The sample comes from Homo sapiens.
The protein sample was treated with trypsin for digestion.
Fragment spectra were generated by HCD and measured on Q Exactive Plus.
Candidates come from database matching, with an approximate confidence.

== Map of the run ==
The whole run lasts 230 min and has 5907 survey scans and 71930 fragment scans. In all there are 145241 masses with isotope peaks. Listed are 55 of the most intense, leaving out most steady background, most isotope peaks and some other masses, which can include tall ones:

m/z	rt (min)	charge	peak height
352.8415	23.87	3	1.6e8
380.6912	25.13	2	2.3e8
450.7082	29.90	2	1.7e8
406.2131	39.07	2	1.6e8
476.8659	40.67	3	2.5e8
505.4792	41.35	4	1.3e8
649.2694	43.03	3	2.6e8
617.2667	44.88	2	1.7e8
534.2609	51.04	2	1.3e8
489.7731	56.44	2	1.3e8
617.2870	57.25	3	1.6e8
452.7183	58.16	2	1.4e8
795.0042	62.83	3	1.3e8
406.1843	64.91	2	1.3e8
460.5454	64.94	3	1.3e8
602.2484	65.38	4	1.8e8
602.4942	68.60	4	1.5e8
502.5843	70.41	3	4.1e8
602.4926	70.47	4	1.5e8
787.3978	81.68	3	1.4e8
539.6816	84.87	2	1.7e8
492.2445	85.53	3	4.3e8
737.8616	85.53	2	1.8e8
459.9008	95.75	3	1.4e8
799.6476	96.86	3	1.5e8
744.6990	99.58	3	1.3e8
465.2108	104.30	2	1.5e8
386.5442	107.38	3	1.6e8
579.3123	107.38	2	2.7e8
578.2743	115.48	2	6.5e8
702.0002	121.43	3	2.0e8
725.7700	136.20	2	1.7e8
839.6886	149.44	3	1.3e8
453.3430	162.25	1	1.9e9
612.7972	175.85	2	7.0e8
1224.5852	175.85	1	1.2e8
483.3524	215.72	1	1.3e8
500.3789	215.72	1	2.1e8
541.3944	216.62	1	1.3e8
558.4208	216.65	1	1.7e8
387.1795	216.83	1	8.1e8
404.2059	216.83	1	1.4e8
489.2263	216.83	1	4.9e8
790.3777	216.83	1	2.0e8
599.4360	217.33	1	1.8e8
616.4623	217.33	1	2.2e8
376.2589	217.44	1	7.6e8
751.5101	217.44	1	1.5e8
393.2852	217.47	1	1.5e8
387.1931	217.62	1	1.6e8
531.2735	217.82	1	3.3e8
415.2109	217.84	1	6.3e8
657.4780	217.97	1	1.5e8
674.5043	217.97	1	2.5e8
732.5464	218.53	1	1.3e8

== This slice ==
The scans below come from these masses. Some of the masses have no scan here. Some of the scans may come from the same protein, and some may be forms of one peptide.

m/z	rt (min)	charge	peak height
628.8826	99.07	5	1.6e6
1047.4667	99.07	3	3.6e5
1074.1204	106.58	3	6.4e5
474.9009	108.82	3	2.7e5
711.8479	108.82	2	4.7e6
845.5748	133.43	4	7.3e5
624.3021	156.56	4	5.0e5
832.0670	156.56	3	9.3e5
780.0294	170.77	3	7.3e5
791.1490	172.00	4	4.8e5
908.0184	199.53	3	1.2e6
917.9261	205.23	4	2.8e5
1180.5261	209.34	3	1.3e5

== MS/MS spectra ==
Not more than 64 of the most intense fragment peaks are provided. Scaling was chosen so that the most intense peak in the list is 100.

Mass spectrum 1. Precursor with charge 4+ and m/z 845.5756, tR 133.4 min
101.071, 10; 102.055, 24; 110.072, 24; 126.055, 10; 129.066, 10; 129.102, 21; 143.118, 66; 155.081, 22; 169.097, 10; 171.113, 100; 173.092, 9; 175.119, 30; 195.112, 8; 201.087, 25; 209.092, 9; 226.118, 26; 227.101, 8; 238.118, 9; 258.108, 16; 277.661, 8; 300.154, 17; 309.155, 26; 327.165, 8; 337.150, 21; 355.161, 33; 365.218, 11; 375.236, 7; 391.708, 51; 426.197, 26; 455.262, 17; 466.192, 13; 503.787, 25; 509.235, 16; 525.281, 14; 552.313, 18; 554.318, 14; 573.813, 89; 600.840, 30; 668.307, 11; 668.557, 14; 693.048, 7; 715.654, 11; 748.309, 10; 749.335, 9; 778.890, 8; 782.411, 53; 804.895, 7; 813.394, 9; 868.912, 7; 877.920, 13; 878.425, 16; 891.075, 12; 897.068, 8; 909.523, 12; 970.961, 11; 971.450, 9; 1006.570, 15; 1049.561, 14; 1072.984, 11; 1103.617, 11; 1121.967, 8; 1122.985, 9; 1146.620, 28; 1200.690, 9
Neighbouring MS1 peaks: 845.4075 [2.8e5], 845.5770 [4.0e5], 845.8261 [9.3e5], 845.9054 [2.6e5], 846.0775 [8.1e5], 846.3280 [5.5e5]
Best match: VAEPGAEAT[+79.9663]S[+79.9663]S[+79.9663]TGEES[+79.9663]GSEHPPAVPMHNKR
ID confidence: 25%
Next best: VAEPGAEATS[+79.9663]S[+79.9663]T[+79.9663]GEES[+79.9663]GSEHPPAVPMHNKR - 25%; VAEPGAEAT[+79.9663]S[+79.9663]ST[+79.9663]GEES[+79.9663]GSEHPPAVPMHNKR - 15%; VAEPGAEAT[+79.9663]SS[+79.9663]T[+79.9663]GEES[+79.9663]GSEHPPAVPMHNKR - 15%
The site of the modification is ambiguous.
Source protein: Ribosomal RNA processing protein 1 homolog B (RRP1B, Q14684), if the peptide is right
Fragment annotation, taking the likeliest candidate: 171.113 is b2; 573.813 is y10^2; 143.118 is a2; 782.411 is y6; 391.708 is y6^2; 355.161 is internal AEPG; 175.119 is y1; 1146.620 is y10; 226.118 is internal PGA; 426.197 is internal PGAEA; 201.087 is internal AE; 102.055 is immonium E; 110.072 is immonium H; 155.081 is internal PG; 300.154 is b3; 258.108 is internal GAE; 878.425 is y16-H3PO4^2+i; 1049.561 is y9; 525.281 is y9^2; 554.318 is y4; 877.920 is y16-H3PO4^2; 970.961 is y18-H3PO4^2; 365.218 is internal PPAV; 129.066 is internal GA; 169.097 is internal PA; 101.071 is internal GA-CO; 173.092 is internal AE-CO; 209.092 is internal EP-H2O; 813.394 is y15-H3PO4^2; 195.112 is internal PP; 277.661 is y4^2; 778.890 is y14^2; 227.101 is internal EP

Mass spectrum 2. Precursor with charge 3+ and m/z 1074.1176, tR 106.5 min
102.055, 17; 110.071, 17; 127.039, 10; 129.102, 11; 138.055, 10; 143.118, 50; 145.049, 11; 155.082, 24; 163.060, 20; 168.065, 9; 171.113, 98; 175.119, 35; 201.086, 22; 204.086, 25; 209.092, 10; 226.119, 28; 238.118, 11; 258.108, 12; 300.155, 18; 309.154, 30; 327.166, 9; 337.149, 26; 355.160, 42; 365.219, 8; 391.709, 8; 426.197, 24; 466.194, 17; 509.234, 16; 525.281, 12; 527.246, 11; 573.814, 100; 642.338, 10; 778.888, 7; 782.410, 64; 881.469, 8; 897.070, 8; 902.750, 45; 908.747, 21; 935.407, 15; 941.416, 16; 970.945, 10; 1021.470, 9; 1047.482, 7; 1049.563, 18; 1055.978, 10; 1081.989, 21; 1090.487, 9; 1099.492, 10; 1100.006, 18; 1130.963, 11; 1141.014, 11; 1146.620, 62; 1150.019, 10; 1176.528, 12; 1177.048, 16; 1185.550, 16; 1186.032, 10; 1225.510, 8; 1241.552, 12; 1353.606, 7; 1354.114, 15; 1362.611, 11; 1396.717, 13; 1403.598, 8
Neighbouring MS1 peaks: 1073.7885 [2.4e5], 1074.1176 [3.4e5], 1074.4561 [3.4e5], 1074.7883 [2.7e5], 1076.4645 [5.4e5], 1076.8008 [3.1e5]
Best match: VAEPGAEATSS[+79.9663]TGEES[+79.9663]GSEHPPAVPMHNKR selected as M+1
ID confidence: 25%
Next best: VAEPGAEATS[+79.9663]STGEES[+79.9663]GSEHPPAVPMHNKR selected as M+1 - 25%; VAEPGAEAT[+79.9663]SSTGEES[+79.9663]GSEHPPAVPMHNKR selected as M+1 - 15%
The site of the modification is ambiguous.
Source protein: Ribosomal RNA processing protein 1 homolog B (RRP1B, Q14684), if the peptide is right
Fragment annotation, taking the likeliest candidate: 573.814 is y10^2; 171.113 is b2; 782.410 is y6; 1146.620 is y10; 143.118 is a2; 355.160 is internal AEPG; 175.119 is y1; 226.119 is internal PGA; 426.197 is internal PGAEA; 155.082 is internal PG; 201.086 is internal AE; 300.155 is b3; 1049.563 is y9; 102.055 is immonium E; 110.071 is immonium H; 525.281 is y9^2; 258.108 is internal GAE; 527.246 is internal PGAEAT; 642.338 is y11^2; 970.945 is y18-H3PO4^2; 1021.470 is y19-H3PO4^2; 881.469 is y7; 391.709 is y6^2; 365.219 is internal PPAV; 778.888 is y14^2

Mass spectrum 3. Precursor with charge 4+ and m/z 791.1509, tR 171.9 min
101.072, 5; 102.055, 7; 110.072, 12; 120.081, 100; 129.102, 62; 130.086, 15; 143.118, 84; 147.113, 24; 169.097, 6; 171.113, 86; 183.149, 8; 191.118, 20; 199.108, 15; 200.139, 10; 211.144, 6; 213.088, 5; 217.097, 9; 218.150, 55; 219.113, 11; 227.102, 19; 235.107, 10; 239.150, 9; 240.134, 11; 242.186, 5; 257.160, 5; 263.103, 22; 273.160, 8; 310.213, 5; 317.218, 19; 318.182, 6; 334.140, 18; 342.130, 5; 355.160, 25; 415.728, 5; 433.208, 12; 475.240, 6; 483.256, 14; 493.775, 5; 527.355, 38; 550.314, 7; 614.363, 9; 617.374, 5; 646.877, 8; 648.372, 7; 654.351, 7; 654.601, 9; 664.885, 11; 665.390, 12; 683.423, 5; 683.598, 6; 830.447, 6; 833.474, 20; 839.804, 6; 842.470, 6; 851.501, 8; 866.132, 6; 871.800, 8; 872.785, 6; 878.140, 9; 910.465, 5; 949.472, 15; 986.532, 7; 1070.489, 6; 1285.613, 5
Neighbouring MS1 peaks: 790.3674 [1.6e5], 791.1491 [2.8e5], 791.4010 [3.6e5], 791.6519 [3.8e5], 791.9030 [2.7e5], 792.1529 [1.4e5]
Best match: VAFDPEQKPLHGVLKTPTSS[+79.9663]PASS[+79.9663]PLVAK
ID confidence: 35%
Next best: VAFDPEQKPLHGVLKT[+79.9663]PTSSPASS[+79.9663]PLVAK - 20%; VAFDPEQKPLHGVLKTPTSS[+79.9663]PAS[+79.9663]SPLVAK - 10%; VAFDPEQKPLHGVLKTPTS[+79.9663]SPASS[+79.9663]PLVAK - 5%
The site of the modification is ambiguous.
Source protein: Ribosomal RNA processing protein 1 homolog B (RRP1B, Q14684), if the peptide is right
Fragment annotation, taking the likeliest candidate: 120.081 is immonium F; 171.113 is b2; 143.118 is a2; 129.102 is y1-H2O; 218.150 is y2; 527.355 is y5; 355.160 is internal PEQ; 147.113 is y1; 263.103 is internal FD; 191.118 is internal AF-CO; 227.102 is internal PE; 317.218 is y3; 334.140 is internal AFD; 199.108 is internal TP; 130.086 is y1-NH3; 949.472 is y9; 483.256 is internal PEQK; 110.072 is immonium H; 433.208 is b4; 219.113 is internal AF; 200.139 is y2-H2O; 235.107 is internal FD-CO; 851.501 is y9-H3PO4; 183.149 is internal PL-CO; 102.055 is immonium E; 318.182 is b3; 211.144 is internal PL; 169.097 is internal PA; 475.240 is y9^2; 617.374 is internal PLHGVL; 213.088 is internal DP; 257.160 is internal QK; 910.465 is y25^3; 342.130 is internal DPE; 310.213 is internal PLV; 242.186 is internal LK; 101.072 is immonium Q

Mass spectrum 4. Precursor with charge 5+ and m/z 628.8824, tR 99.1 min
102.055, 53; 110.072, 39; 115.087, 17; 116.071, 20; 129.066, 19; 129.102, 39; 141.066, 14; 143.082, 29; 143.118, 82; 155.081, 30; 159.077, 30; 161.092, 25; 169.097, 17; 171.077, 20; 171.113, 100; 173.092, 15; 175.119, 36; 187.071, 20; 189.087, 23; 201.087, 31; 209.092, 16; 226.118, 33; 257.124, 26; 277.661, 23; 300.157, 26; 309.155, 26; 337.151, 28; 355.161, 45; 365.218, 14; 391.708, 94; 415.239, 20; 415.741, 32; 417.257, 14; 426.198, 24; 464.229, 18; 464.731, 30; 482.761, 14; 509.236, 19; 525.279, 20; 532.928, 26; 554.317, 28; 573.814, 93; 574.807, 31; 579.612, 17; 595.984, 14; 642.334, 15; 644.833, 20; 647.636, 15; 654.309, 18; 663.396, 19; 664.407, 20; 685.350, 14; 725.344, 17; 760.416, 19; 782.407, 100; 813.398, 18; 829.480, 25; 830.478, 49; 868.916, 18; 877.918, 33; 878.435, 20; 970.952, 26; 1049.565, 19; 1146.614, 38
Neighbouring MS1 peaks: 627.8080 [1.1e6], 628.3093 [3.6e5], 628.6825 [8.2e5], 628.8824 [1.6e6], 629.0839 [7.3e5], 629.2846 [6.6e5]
Best match: VAEPGAEATSSTGEES[+79.9663]GSEHPPAVPMHNKR selected as M+1
ID confidence: 65%
Next best: VAEPGAEATSSTGEESGS[+79.9663]EHPPAVPMHNKR selected as M+1 - 30%
The site of the modification is ambiguous.
Source protein: Ribosomal RNA processing protein 1 homolog B (RRP1B, Q14684)
Fragment annotation, taking the likeliest candidate: 171.113 is b2; 782.407 is y6; 391.708 is y6^2; 573.814 is y10^2; 143.118 is a2; 102.055 is immonium E; 355.161 is internal AEPG; 110.072 is immonium H; 1146.614 is y10; 175.119 is y1; 226.118 is internal PGA; 877.918 is y16-H3PO4^2; 201.087 is internal AE; 159.077 is internal TG; 155.081 is internal PG; 554.317 is y4; 300.157 is b3; 970.952 is y18-H3PO4^2; 161.092 is internal TS-CO; 426.198 is internal PGAEA; 189.087 is internal TS; 277.661 is y4^2; 171.077 is internal TS-H2O; 187.071 is internal GE; 1049.565 is y9; 129.066 is internal GA; 813.398 is y15-H3PO4^2; 654.309 is b7; 169.097 is internal PA; 725.344 is b8; 642.334 is y11^2; 173.092 is internal AT; 141.066 is internal TG-H2O; 365.218 is internal PPAV; 417.257 is y3; 685.350 is y5

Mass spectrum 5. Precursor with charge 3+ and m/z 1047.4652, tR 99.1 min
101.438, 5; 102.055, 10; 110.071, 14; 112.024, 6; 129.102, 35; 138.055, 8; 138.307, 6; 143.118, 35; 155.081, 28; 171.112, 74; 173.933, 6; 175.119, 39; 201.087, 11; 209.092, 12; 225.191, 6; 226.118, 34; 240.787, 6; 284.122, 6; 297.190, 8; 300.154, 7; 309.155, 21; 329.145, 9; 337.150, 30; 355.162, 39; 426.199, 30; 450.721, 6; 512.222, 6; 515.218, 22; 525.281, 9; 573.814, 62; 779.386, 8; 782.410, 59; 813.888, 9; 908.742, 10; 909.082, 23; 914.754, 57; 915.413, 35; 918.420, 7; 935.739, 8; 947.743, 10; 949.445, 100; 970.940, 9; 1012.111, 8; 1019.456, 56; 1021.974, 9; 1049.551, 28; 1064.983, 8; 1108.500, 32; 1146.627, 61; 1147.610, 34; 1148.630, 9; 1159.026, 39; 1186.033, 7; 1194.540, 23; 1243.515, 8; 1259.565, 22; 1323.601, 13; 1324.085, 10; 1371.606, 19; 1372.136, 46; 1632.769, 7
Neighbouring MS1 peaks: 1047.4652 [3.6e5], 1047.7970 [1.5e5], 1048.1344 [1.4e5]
Best match: VAEPGAEATSSTGEESGS[+79.9663]EHPPAVPMHNKR selected as M+1
ID confidence: 40%
Next best: VAEPGAEATSSTGEES[+79.9663]GSEHPPAVPMHNKR selected as M+1 - 30%; VAEPGAEATSS[+79.9663]TGEESGSEHPPAVPMHNKR selected as M+1 - 10%; VAEPGAEATSST[+79.9663]GEESGSEHPPAVPMHNKR selected as M+1 - 5%
The site of the modification is ambiguous.
Source protein: Ribosomal RNA processing protein 1 homolog B (RRP1B, Q14684)
Fragment annotation, taking the likeliest candidate: 171.112 is b2; 573.814 is y10^2; 1146.627 is y10; 782.410 is y6; 175.119 is y1; 355.162 is internal AEPG; 1159.026 is y22-H3PO4^2; 143.118 is a2; 226.118 is internal PGA; 1108.500 is y21-H3PO4^2; 426.199 is internal PGAEA; 1049.551 is y9; 1194.540 is y23-H3PO4^2; 1371.606 is y27-H3PO4^2; 110.071 is immonium H; 102.055 is immonium E; 525.281 is y9^2; 970.940 is y18-H3PO4^2; 329.145 is internal GAEA; 1064.983 is y20-H3PO4^2; 300.154 is b3; 284.122 is internal EPG

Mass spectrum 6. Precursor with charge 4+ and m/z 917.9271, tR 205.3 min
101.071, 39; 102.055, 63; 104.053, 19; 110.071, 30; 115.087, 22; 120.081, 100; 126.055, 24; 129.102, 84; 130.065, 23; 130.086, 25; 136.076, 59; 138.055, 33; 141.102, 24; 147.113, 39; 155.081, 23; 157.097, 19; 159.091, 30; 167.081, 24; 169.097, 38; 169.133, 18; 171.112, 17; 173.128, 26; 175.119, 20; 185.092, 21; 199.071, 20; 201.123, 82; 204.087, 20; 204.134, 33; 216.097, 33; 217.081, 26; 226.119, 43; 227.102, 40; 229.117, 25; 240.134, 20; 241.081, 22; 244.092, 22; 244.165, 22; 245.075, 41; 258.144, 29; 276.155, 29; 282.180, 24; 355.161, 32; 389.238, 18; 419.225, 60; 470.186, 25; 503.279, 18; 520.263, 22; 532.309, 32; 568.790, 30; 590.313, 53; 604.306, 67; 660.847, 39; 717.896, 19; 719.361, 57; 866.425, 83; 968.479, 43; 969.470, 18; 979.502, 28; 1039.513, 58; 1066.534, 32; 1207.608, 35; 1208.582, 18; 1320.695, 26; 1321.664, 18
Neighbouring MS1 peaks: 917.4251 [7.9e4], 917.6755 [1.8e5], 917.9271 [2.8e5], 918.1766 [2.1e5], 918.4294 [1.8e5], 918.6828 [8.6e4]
Best match: KFQDLSEGS[+79.9663]SISQLSFAEDISADEDDQILSQGK selected as M+1
ID confidence: 15%
Next best: KFQDLSEGSS[+79.9663]ISQLSFAEDISADEDDQILSQGK selected as M+1 - 15%; KFQDLSEGSSIS[+79.9663]QLSFAEDISADEDDQILSQGK selected as M+1 - 10%; KFQDLS[+79.9663]EGSSISQLSFAEDISADEDDQILSQGK selected as M+1 - 10%
The site of the modification is ambiguous.
Source protein: Ribosomal RNA processing protein 1 homolog B (RRP1B, Q14684), if the peptide is right
Fragment annotation, taking the likeliest candidate: 120.081 is immonium F; 129.102 is y1-H2O; 102.055 is immonium E; 419.225 is y4; 101.071 is immonium Q; 147.113 is y1; 204.134 is y2; 532.309 is y5; 258.144 is y5-NH3^2; 130.086 is y1-NH3

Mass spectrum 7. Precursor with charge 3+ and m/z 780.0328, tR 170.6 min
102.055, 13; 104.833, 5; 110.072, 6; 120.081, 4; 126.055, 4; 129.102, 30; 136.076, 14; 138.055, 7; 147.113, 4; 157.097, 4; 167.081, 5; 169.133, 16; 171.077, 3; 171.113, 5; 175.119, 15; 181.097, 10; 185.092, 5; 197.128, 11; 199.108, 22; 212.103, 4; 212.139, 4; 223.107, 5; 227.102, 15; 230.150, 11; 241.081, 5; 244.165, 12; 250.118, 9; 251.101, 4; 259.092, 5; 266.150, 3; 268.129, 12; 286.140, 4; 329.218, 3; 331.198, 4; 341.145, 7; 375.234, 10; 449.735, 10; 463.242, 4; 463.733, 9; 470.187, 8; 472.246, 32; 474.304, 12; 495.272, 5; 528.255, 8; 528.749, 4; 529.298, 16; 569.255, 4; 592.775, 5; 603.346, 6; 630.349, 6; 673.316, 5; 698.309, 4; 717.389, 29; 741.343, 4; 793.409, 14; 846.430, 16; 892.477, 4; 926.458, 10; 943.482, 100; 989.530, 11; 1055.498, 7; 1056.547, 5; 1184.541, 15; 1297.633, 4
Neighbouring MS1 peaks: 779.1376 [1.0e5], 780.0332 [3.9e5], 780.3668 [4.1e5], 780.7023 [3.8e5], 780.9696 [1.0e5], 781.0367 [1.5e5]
Best match: TKVGDGDLS[+79.9663]AEEIPENEVSLR
ID confidence: 99%
Next best: -
Source protein: Ribosomal RNA processing protein 1 homolog B (RRP1B, Q14684)
Fragment annotation: 943.482 is y8; 472.246 is y8^2; 129.102 is internal VG-CO; 717.389 is y6; 199.108 is internal PE-CO; 846.430 is y7; 227.102 is internal PE; 175.119 is y1; 1184.541 is b12-H3PO4; 102.055 is immonium E; 474.304 is y4; 230.150 is b2; 375.234 is y3; 926.458 is b10-H3PO4; 463.733 is b10-H3PO4^2; 528.255 is b11-H3PO4^2; 470.187 is internal PENE; 341.145 is internal PEN; 1055.498 is b11-H3PO4; 603.346 is y5; 259.092 is internal EE; 241.081 is internal EE-H2O; 673.316 is b7; 592.775 is b12-H3PO4^2; 1297.633 is b13-H3PO4; 157.097 is internal VG; 569.255 is internal PENEV; 698.309 is b13^2; 463.242 is y8-H2O^2; 286.140 is internal GDL; 212.139 is b2-H2O; 329.218 is b3

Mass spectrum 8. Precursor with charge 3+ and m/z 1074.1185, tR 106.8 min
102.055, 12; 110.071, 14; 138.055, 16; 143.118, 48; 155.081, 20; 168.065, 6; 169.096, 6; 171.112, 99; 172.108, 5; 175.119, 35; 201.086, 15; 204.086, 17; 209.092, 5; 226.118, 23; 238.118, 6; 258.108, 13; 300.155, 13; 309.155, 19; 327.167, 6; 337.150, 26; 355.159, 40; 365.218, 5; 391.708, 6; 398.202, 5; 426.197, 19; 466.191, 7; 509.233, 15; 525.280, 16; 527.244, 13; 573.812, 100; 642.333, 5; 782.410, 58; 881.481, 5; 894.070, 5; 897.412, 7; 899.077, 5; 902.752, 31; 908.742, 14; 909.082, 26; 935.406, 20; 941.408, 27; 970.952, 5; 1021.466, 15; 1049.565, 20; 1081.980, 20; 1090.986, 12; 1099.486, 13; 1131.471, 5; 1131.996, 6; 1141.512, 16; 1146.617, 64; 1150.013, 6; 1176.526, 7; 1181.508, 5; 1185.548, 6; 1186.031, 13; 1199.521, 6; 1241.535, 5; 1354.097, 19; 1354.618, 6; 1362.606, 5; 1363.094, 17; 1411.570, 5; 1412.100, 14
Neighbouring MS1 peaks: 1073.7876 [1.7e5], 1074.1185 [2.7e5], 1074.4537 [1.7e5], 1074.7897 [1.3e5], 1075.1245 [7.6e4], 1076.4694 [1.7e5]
Best match: VAEPGAEATSS[+79.9663]TGEESGS[+79.9663]EHPPAVPMHNKR selected as M+1
ID confidence: 15%
Next best: VAEPGAEATSS[+79.9663]TGEES[+79.9663]GSEHPPAVPMHNKR selected as M+1 - 15%; VAEPGAEATS[+79.9663]STGEESGS[+79.9663]EHPPAVPMHNKR selected as M+1 - 15%; VAEPGAEATS[+79.9663]STGEES[+79.9663]GSEHPPAVPMHNKR selected as M+1 - 15%
The site of the modification is ambiguous.
Source protein: Ribosomal RNA processing protein 1 homolog B (RRP1B, Q14684), if the peptide is right
Fragment annotation, taking the likeliest candidate: 573.812 is y10^2; 171.112 is b2; 1146.617 is y10; 782.410 is y6; 143.118 is a2; 355.159 is internal AEPG; 175.119 is y1; 226.118 is internal PGA; 1049.565 is y9; 155.081 is internal PG; 426.197 is internal PGAEA; 1363.094 is y26-H3PO4^2; 201.086 is internal AE; 110.071 is immonium H; 527.244 is internal PGAEAT; 300.155 is b3; 258.108 is internal GAE; 102.055 is immonium E; 391.708 is y6^2; 169.096 is internal PA; 365.218 is internal PPAV; 881.481 is y7; 970.952 is y18-H3PO4^2

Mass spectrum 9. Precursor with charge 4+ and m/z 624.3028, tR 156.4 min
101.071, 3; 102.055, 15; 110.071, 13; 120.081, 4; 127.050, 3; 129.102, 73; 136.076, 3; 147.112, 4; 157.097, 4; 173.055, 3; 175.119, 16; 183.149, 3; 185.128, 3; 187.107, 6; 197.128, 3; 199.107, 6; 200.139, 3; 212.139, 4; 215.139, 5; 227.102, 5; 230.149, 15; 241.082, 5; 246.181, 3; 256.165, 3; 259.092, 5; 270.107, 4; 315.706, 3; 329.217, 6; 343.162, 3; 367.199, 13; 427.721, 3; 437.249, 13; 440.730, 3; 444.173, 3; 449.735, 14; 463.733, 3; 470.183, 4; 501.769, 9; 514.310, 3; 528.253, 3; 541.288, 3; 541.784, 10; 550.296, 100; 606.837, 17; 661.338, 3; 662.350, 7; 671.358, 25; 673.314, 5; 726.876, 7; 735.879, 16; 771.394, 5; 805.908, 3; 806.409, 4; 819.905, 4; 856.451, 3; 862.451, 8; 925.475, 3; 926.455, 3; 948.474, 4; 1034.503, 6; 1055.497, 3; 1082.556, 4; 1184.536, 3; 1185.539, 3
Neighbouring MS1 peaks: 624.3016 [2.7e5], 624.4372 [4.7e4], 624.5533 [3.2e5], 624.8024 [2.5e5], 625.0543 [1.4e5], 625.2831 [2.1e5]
Against scan 7, the neutral mass is about 156.11 Da heavier. The peaks in common include that scan's b2, b3, b7 and y1. Shifted by that mass, divided by the ion's charge: scan 7's y8^2 to 550.296 (y9^2 here).
Best match: TKVGDGDLS[+79.9663]AEEIPENEVSLRR
ID confidence: 99%
Next best: -
Source protein: Ribosomal RNA processing protein 1 homolog B (RRP1B, Q14684)
Fragment annotation: 550.296 is y9^2; 129.102 is internal VG-CO; 671.358 is y11^2; 606.837 is y10^2; 735.879 is y12^2; 175.119 is y1; 230.149 is b2; 102.055 is immonium E; 367.199 is y9^3; 437.249 is y7^2; 541.784 is y9-NH3^2; 501.769 is y8^2; 862.451 is y15-H3PO4^2; 726.876 is y12-H2O^2; 662.350 is y11-H2O^2; 329.217 is b3; 1034.503 is y19-H3PO4^2; 187.107 is internal VS; 199.107 is internal PE-CO; 259.092 is internal EE; 227.102 is internal PE; 673.314 is b7; 771.394 is y13^2; 241.082 is internal EE-H2O; 212.139 is b2-H2O; 948.474 is y17-H3PO4^2; 157.097 is internal VG; 806.409 is y14-H3PO4^2+i; 1082.556 is y9-NH3; 805.908 is y14-H3PO4^2; 926.455 is b10-H3PO4; 173.055 is internal GD; 541.288 is y9-H2O^2; 514.310 is y4-NH3; 1185.539 is b12-H3PO4+i; 315.706 is y5^2; 528.253 is b11-H3PO4^2; 463.733 is b10-H3PO4^2; 1184.536 is b12-H3PO4; 343.162 is internal NEV; 1055.497 is b11-H3PO4

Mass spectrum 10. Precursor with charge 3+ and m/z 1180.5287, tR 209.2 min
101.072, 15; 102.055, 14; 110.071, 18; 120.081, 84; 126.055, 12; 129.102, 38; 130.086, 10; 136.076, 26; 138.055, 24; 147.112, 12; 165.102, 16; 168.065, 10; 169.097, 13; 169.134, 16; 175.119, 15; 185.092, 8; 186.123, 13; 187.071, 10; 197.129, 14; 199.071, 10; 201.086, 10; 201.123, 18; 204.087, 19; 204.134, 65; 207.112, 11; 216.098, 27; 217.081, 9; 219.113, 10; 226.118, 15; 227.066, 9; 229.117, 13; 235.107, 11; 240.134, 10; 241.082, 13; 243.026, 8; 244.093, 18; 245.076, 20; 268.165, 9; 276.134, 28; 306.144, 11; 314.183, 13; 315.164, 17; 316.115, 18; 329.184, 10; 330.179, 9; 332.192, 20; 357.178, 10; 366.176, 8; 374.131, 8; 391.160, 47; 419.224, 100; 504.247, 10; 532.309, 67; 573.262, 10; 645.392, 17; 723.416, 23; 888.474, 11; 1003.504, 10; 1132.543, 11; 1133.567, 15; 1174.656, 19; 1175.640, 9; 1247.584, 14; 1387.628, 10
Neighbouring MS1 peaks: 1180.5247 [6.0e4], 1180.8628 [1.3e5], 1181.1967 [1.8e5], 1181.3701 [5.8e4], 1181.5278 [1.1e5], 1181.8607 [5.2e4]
Best match: FQDLSEGSSISQLSFAEDIS[+79.9663]ADEDDQILSQGK
ID confidence: 40%
Next best: FQDLSEGS[+79.9663]SISQLSFAEDISADEDDQILSQGK - 15%; FQDLSEGSS[+79.9663]ISQLSFAEDISADEDDQILSQGK - 15%; FQDLSEGSSIS[+79.9663]QLSFAEDISADEDDQILSQGK - 10%
The site of the modification is ambiguous.
Source protein: Ribosomal RNA processing protein 1 homolog B (RRP1B, Q14684), if the peptide is right
Fragment annotation, taking the likeliest candidate: 419.224 is y4; 120.081 is immonium F; 532.309 is y5; 204.134 is y2; 391.160 is b3; 129.102 is y1-H2O; 276.134 is b2; 216.098 is internal SQ; 245.076 is internal ED; 332.192 is y3; 201.123 is internal LS; 244.093 is internal QD; 316.115 is internal AED; 645.392 is y6; 315.164 is y3-NH3; 101.072 is immonium Q; 1247.584 is y11; 102.055 is immonium E; 186.123 is y2-H2O; 229.117 is internal DL; 314.183 is y3-H2O; 147.112 is y1; 235.107 is internal SF; 888.474 is y8; 207.112 is internal SF-CO; 1132.543 is y10; 306.144 is internal SFA; 130.086 is y1-NH3; 573.262 is b5-H2O; 199.071 is internal SE-H2O; 201.086 is internal AE; 357.178 is internal QDL; 504.247 is b4; 1003.504 is y9; 1387.628 is y13-H3PO4; 219.113 is internal FA; 187.071 is internal EG; 329.184 is internal ISQ; 217.081 is internal SE; 227.066 is internal ED-H2O; 374.131 is b3-NH3

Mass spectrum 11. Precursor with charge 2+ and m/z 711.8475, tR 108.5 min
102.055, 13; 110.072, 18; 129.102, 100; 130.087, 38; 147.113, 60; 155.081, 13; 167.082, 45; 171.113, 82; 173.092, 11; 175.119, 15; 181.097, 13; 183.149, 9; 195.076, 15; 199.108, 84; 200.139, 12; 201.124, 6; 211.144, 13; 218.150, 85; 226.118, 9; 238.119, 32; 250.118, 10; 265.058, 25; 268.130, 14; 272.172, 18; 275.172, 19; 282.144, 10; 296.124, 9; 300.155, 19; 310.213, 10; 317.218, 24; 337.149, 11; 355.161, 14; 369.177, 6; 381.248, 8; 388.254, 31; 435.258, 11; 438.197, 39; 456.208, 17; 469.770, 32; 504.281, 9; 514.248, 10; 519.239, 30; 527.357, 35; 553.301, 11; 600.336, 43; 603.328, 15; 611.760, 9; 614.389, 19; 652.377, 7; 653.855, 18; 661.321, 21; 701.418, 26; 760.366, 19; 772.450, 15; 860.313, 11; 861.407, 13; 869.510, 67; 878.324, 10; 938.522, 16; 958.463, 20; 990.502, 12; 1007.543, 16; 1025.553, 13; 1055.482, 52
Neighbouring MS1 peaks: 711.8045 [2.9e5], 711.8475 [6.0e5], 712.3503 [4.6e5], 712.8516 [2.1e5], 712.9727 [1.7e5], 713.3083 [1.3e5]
Best match: TPTSS[+79.9663]PASSPLVAK
ID confidence: 98%
Next best: -
Source protein: Ribosomal RNA processing protein 1 homolog B (RRP1B, Q14684)
Fragment annotation: 129.102 is y1-H2O; 218.150 is y2; 199.108 is b2; 171.113 is a2; 869.510 is y9; 147.113 is y1; 130.087 is y1-NH3; 527.357 is y5; 469.770 is y10-H3PO4^2; 701.418 is y7; 265.058 is internal S[+79.9663]P; 317.218 is y3; 661.321 is y13^2; 614.389 is y6; 300.155 is b3; 456.208 is b5-H3PO4; 938.522 is y10-H3PO4; 772.450 is y8; 1025.553 is y11-H3PO4; 181.097 is b2-H2O; 211.144 is internal PL; 200.139 is y2-H2O; 553.301 is internal PASSPL; 435.258 is y9^2; 310.213 is internal PLV; 282.144 is b3-H2O; 878.324 is b9-H2O; 183.149 is internal PL-CO; 381.248 is internal PLVA; 369.177 is b4-H2O; 201.124 is y2-NH3

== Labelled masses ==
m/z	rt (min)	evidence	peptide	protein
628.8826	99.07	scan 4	VAEPGAEATSSTGEES[+79.9663]GSEHPPAVPMHNKR selected as M+1 (site uncertain)	RRP1B
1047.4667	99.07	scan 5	VAEPGAEATSSTGEESGS[+79.9663]EHPPAVPMHNKR selected as M+1 (site uncertain)	RRP1B
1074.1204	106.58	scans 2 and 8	VAEPGAEATSS[+79.9663]TGEES[+79.9663]GSEHPPAVPMHNKR selected as M+1 (only a guess)	RRP1B, if the peptide is right
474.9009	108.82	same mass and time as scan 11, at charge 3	TPTSS[+79.9663]PASSPLVAK	RRP1B
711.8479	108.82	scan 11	TPTSS[+79.9663]PASSPLVAK	RRP1B
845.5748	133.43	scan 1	VAEPGAEAT[+79.9663]S[+79.9663]S[+79.9663]TGEES[+79.9663]GSEHPPAVPMHNKR (only a guess)	RRP1B, if the peptide is right
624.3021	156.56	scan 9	TKVGDGDLS[+79.9663]AEEIPENEVSLRR	RRP1B
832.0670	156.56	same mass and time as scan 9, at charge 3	TKVGDGDLS[+79.9663]AEEIPENEVSLRR	RRP1B
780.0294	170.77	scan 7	TKVGDGDLS[+79.9663]AEEIPENEVSLR	RRP1B
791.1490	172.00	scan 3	VAFDPEQKPLHGVLKTPTSS[+79.9663]PASS[+79.9663]PLVAK (only a guess)	RRP1B, if the peptide is right
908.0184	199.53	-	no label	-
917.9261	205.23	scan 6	KFQDLSEGS[+79.9663]SISQLSFAEDISADEDDQILSQGK selected as M+1 (only a guess)	RRP1B, if the peptide is right
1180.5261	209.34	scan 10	FQDLSEGSSISQLSFAEDIS[+79.9663]ADEDDQILSQGK (only a guess)	RRP1B, if the peptide is right

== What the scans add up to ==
- Scans 4, 5, 7, 9 and 11: 4 peptides of Ribosomal RNA processing protein 1 homolog B (RRP1B, Q14684). These scans cover residues 237-258, 443-472 and 728-741 of its 758 residues. Scans 1, 2, 3, 6, 8 and 10 may belong here too.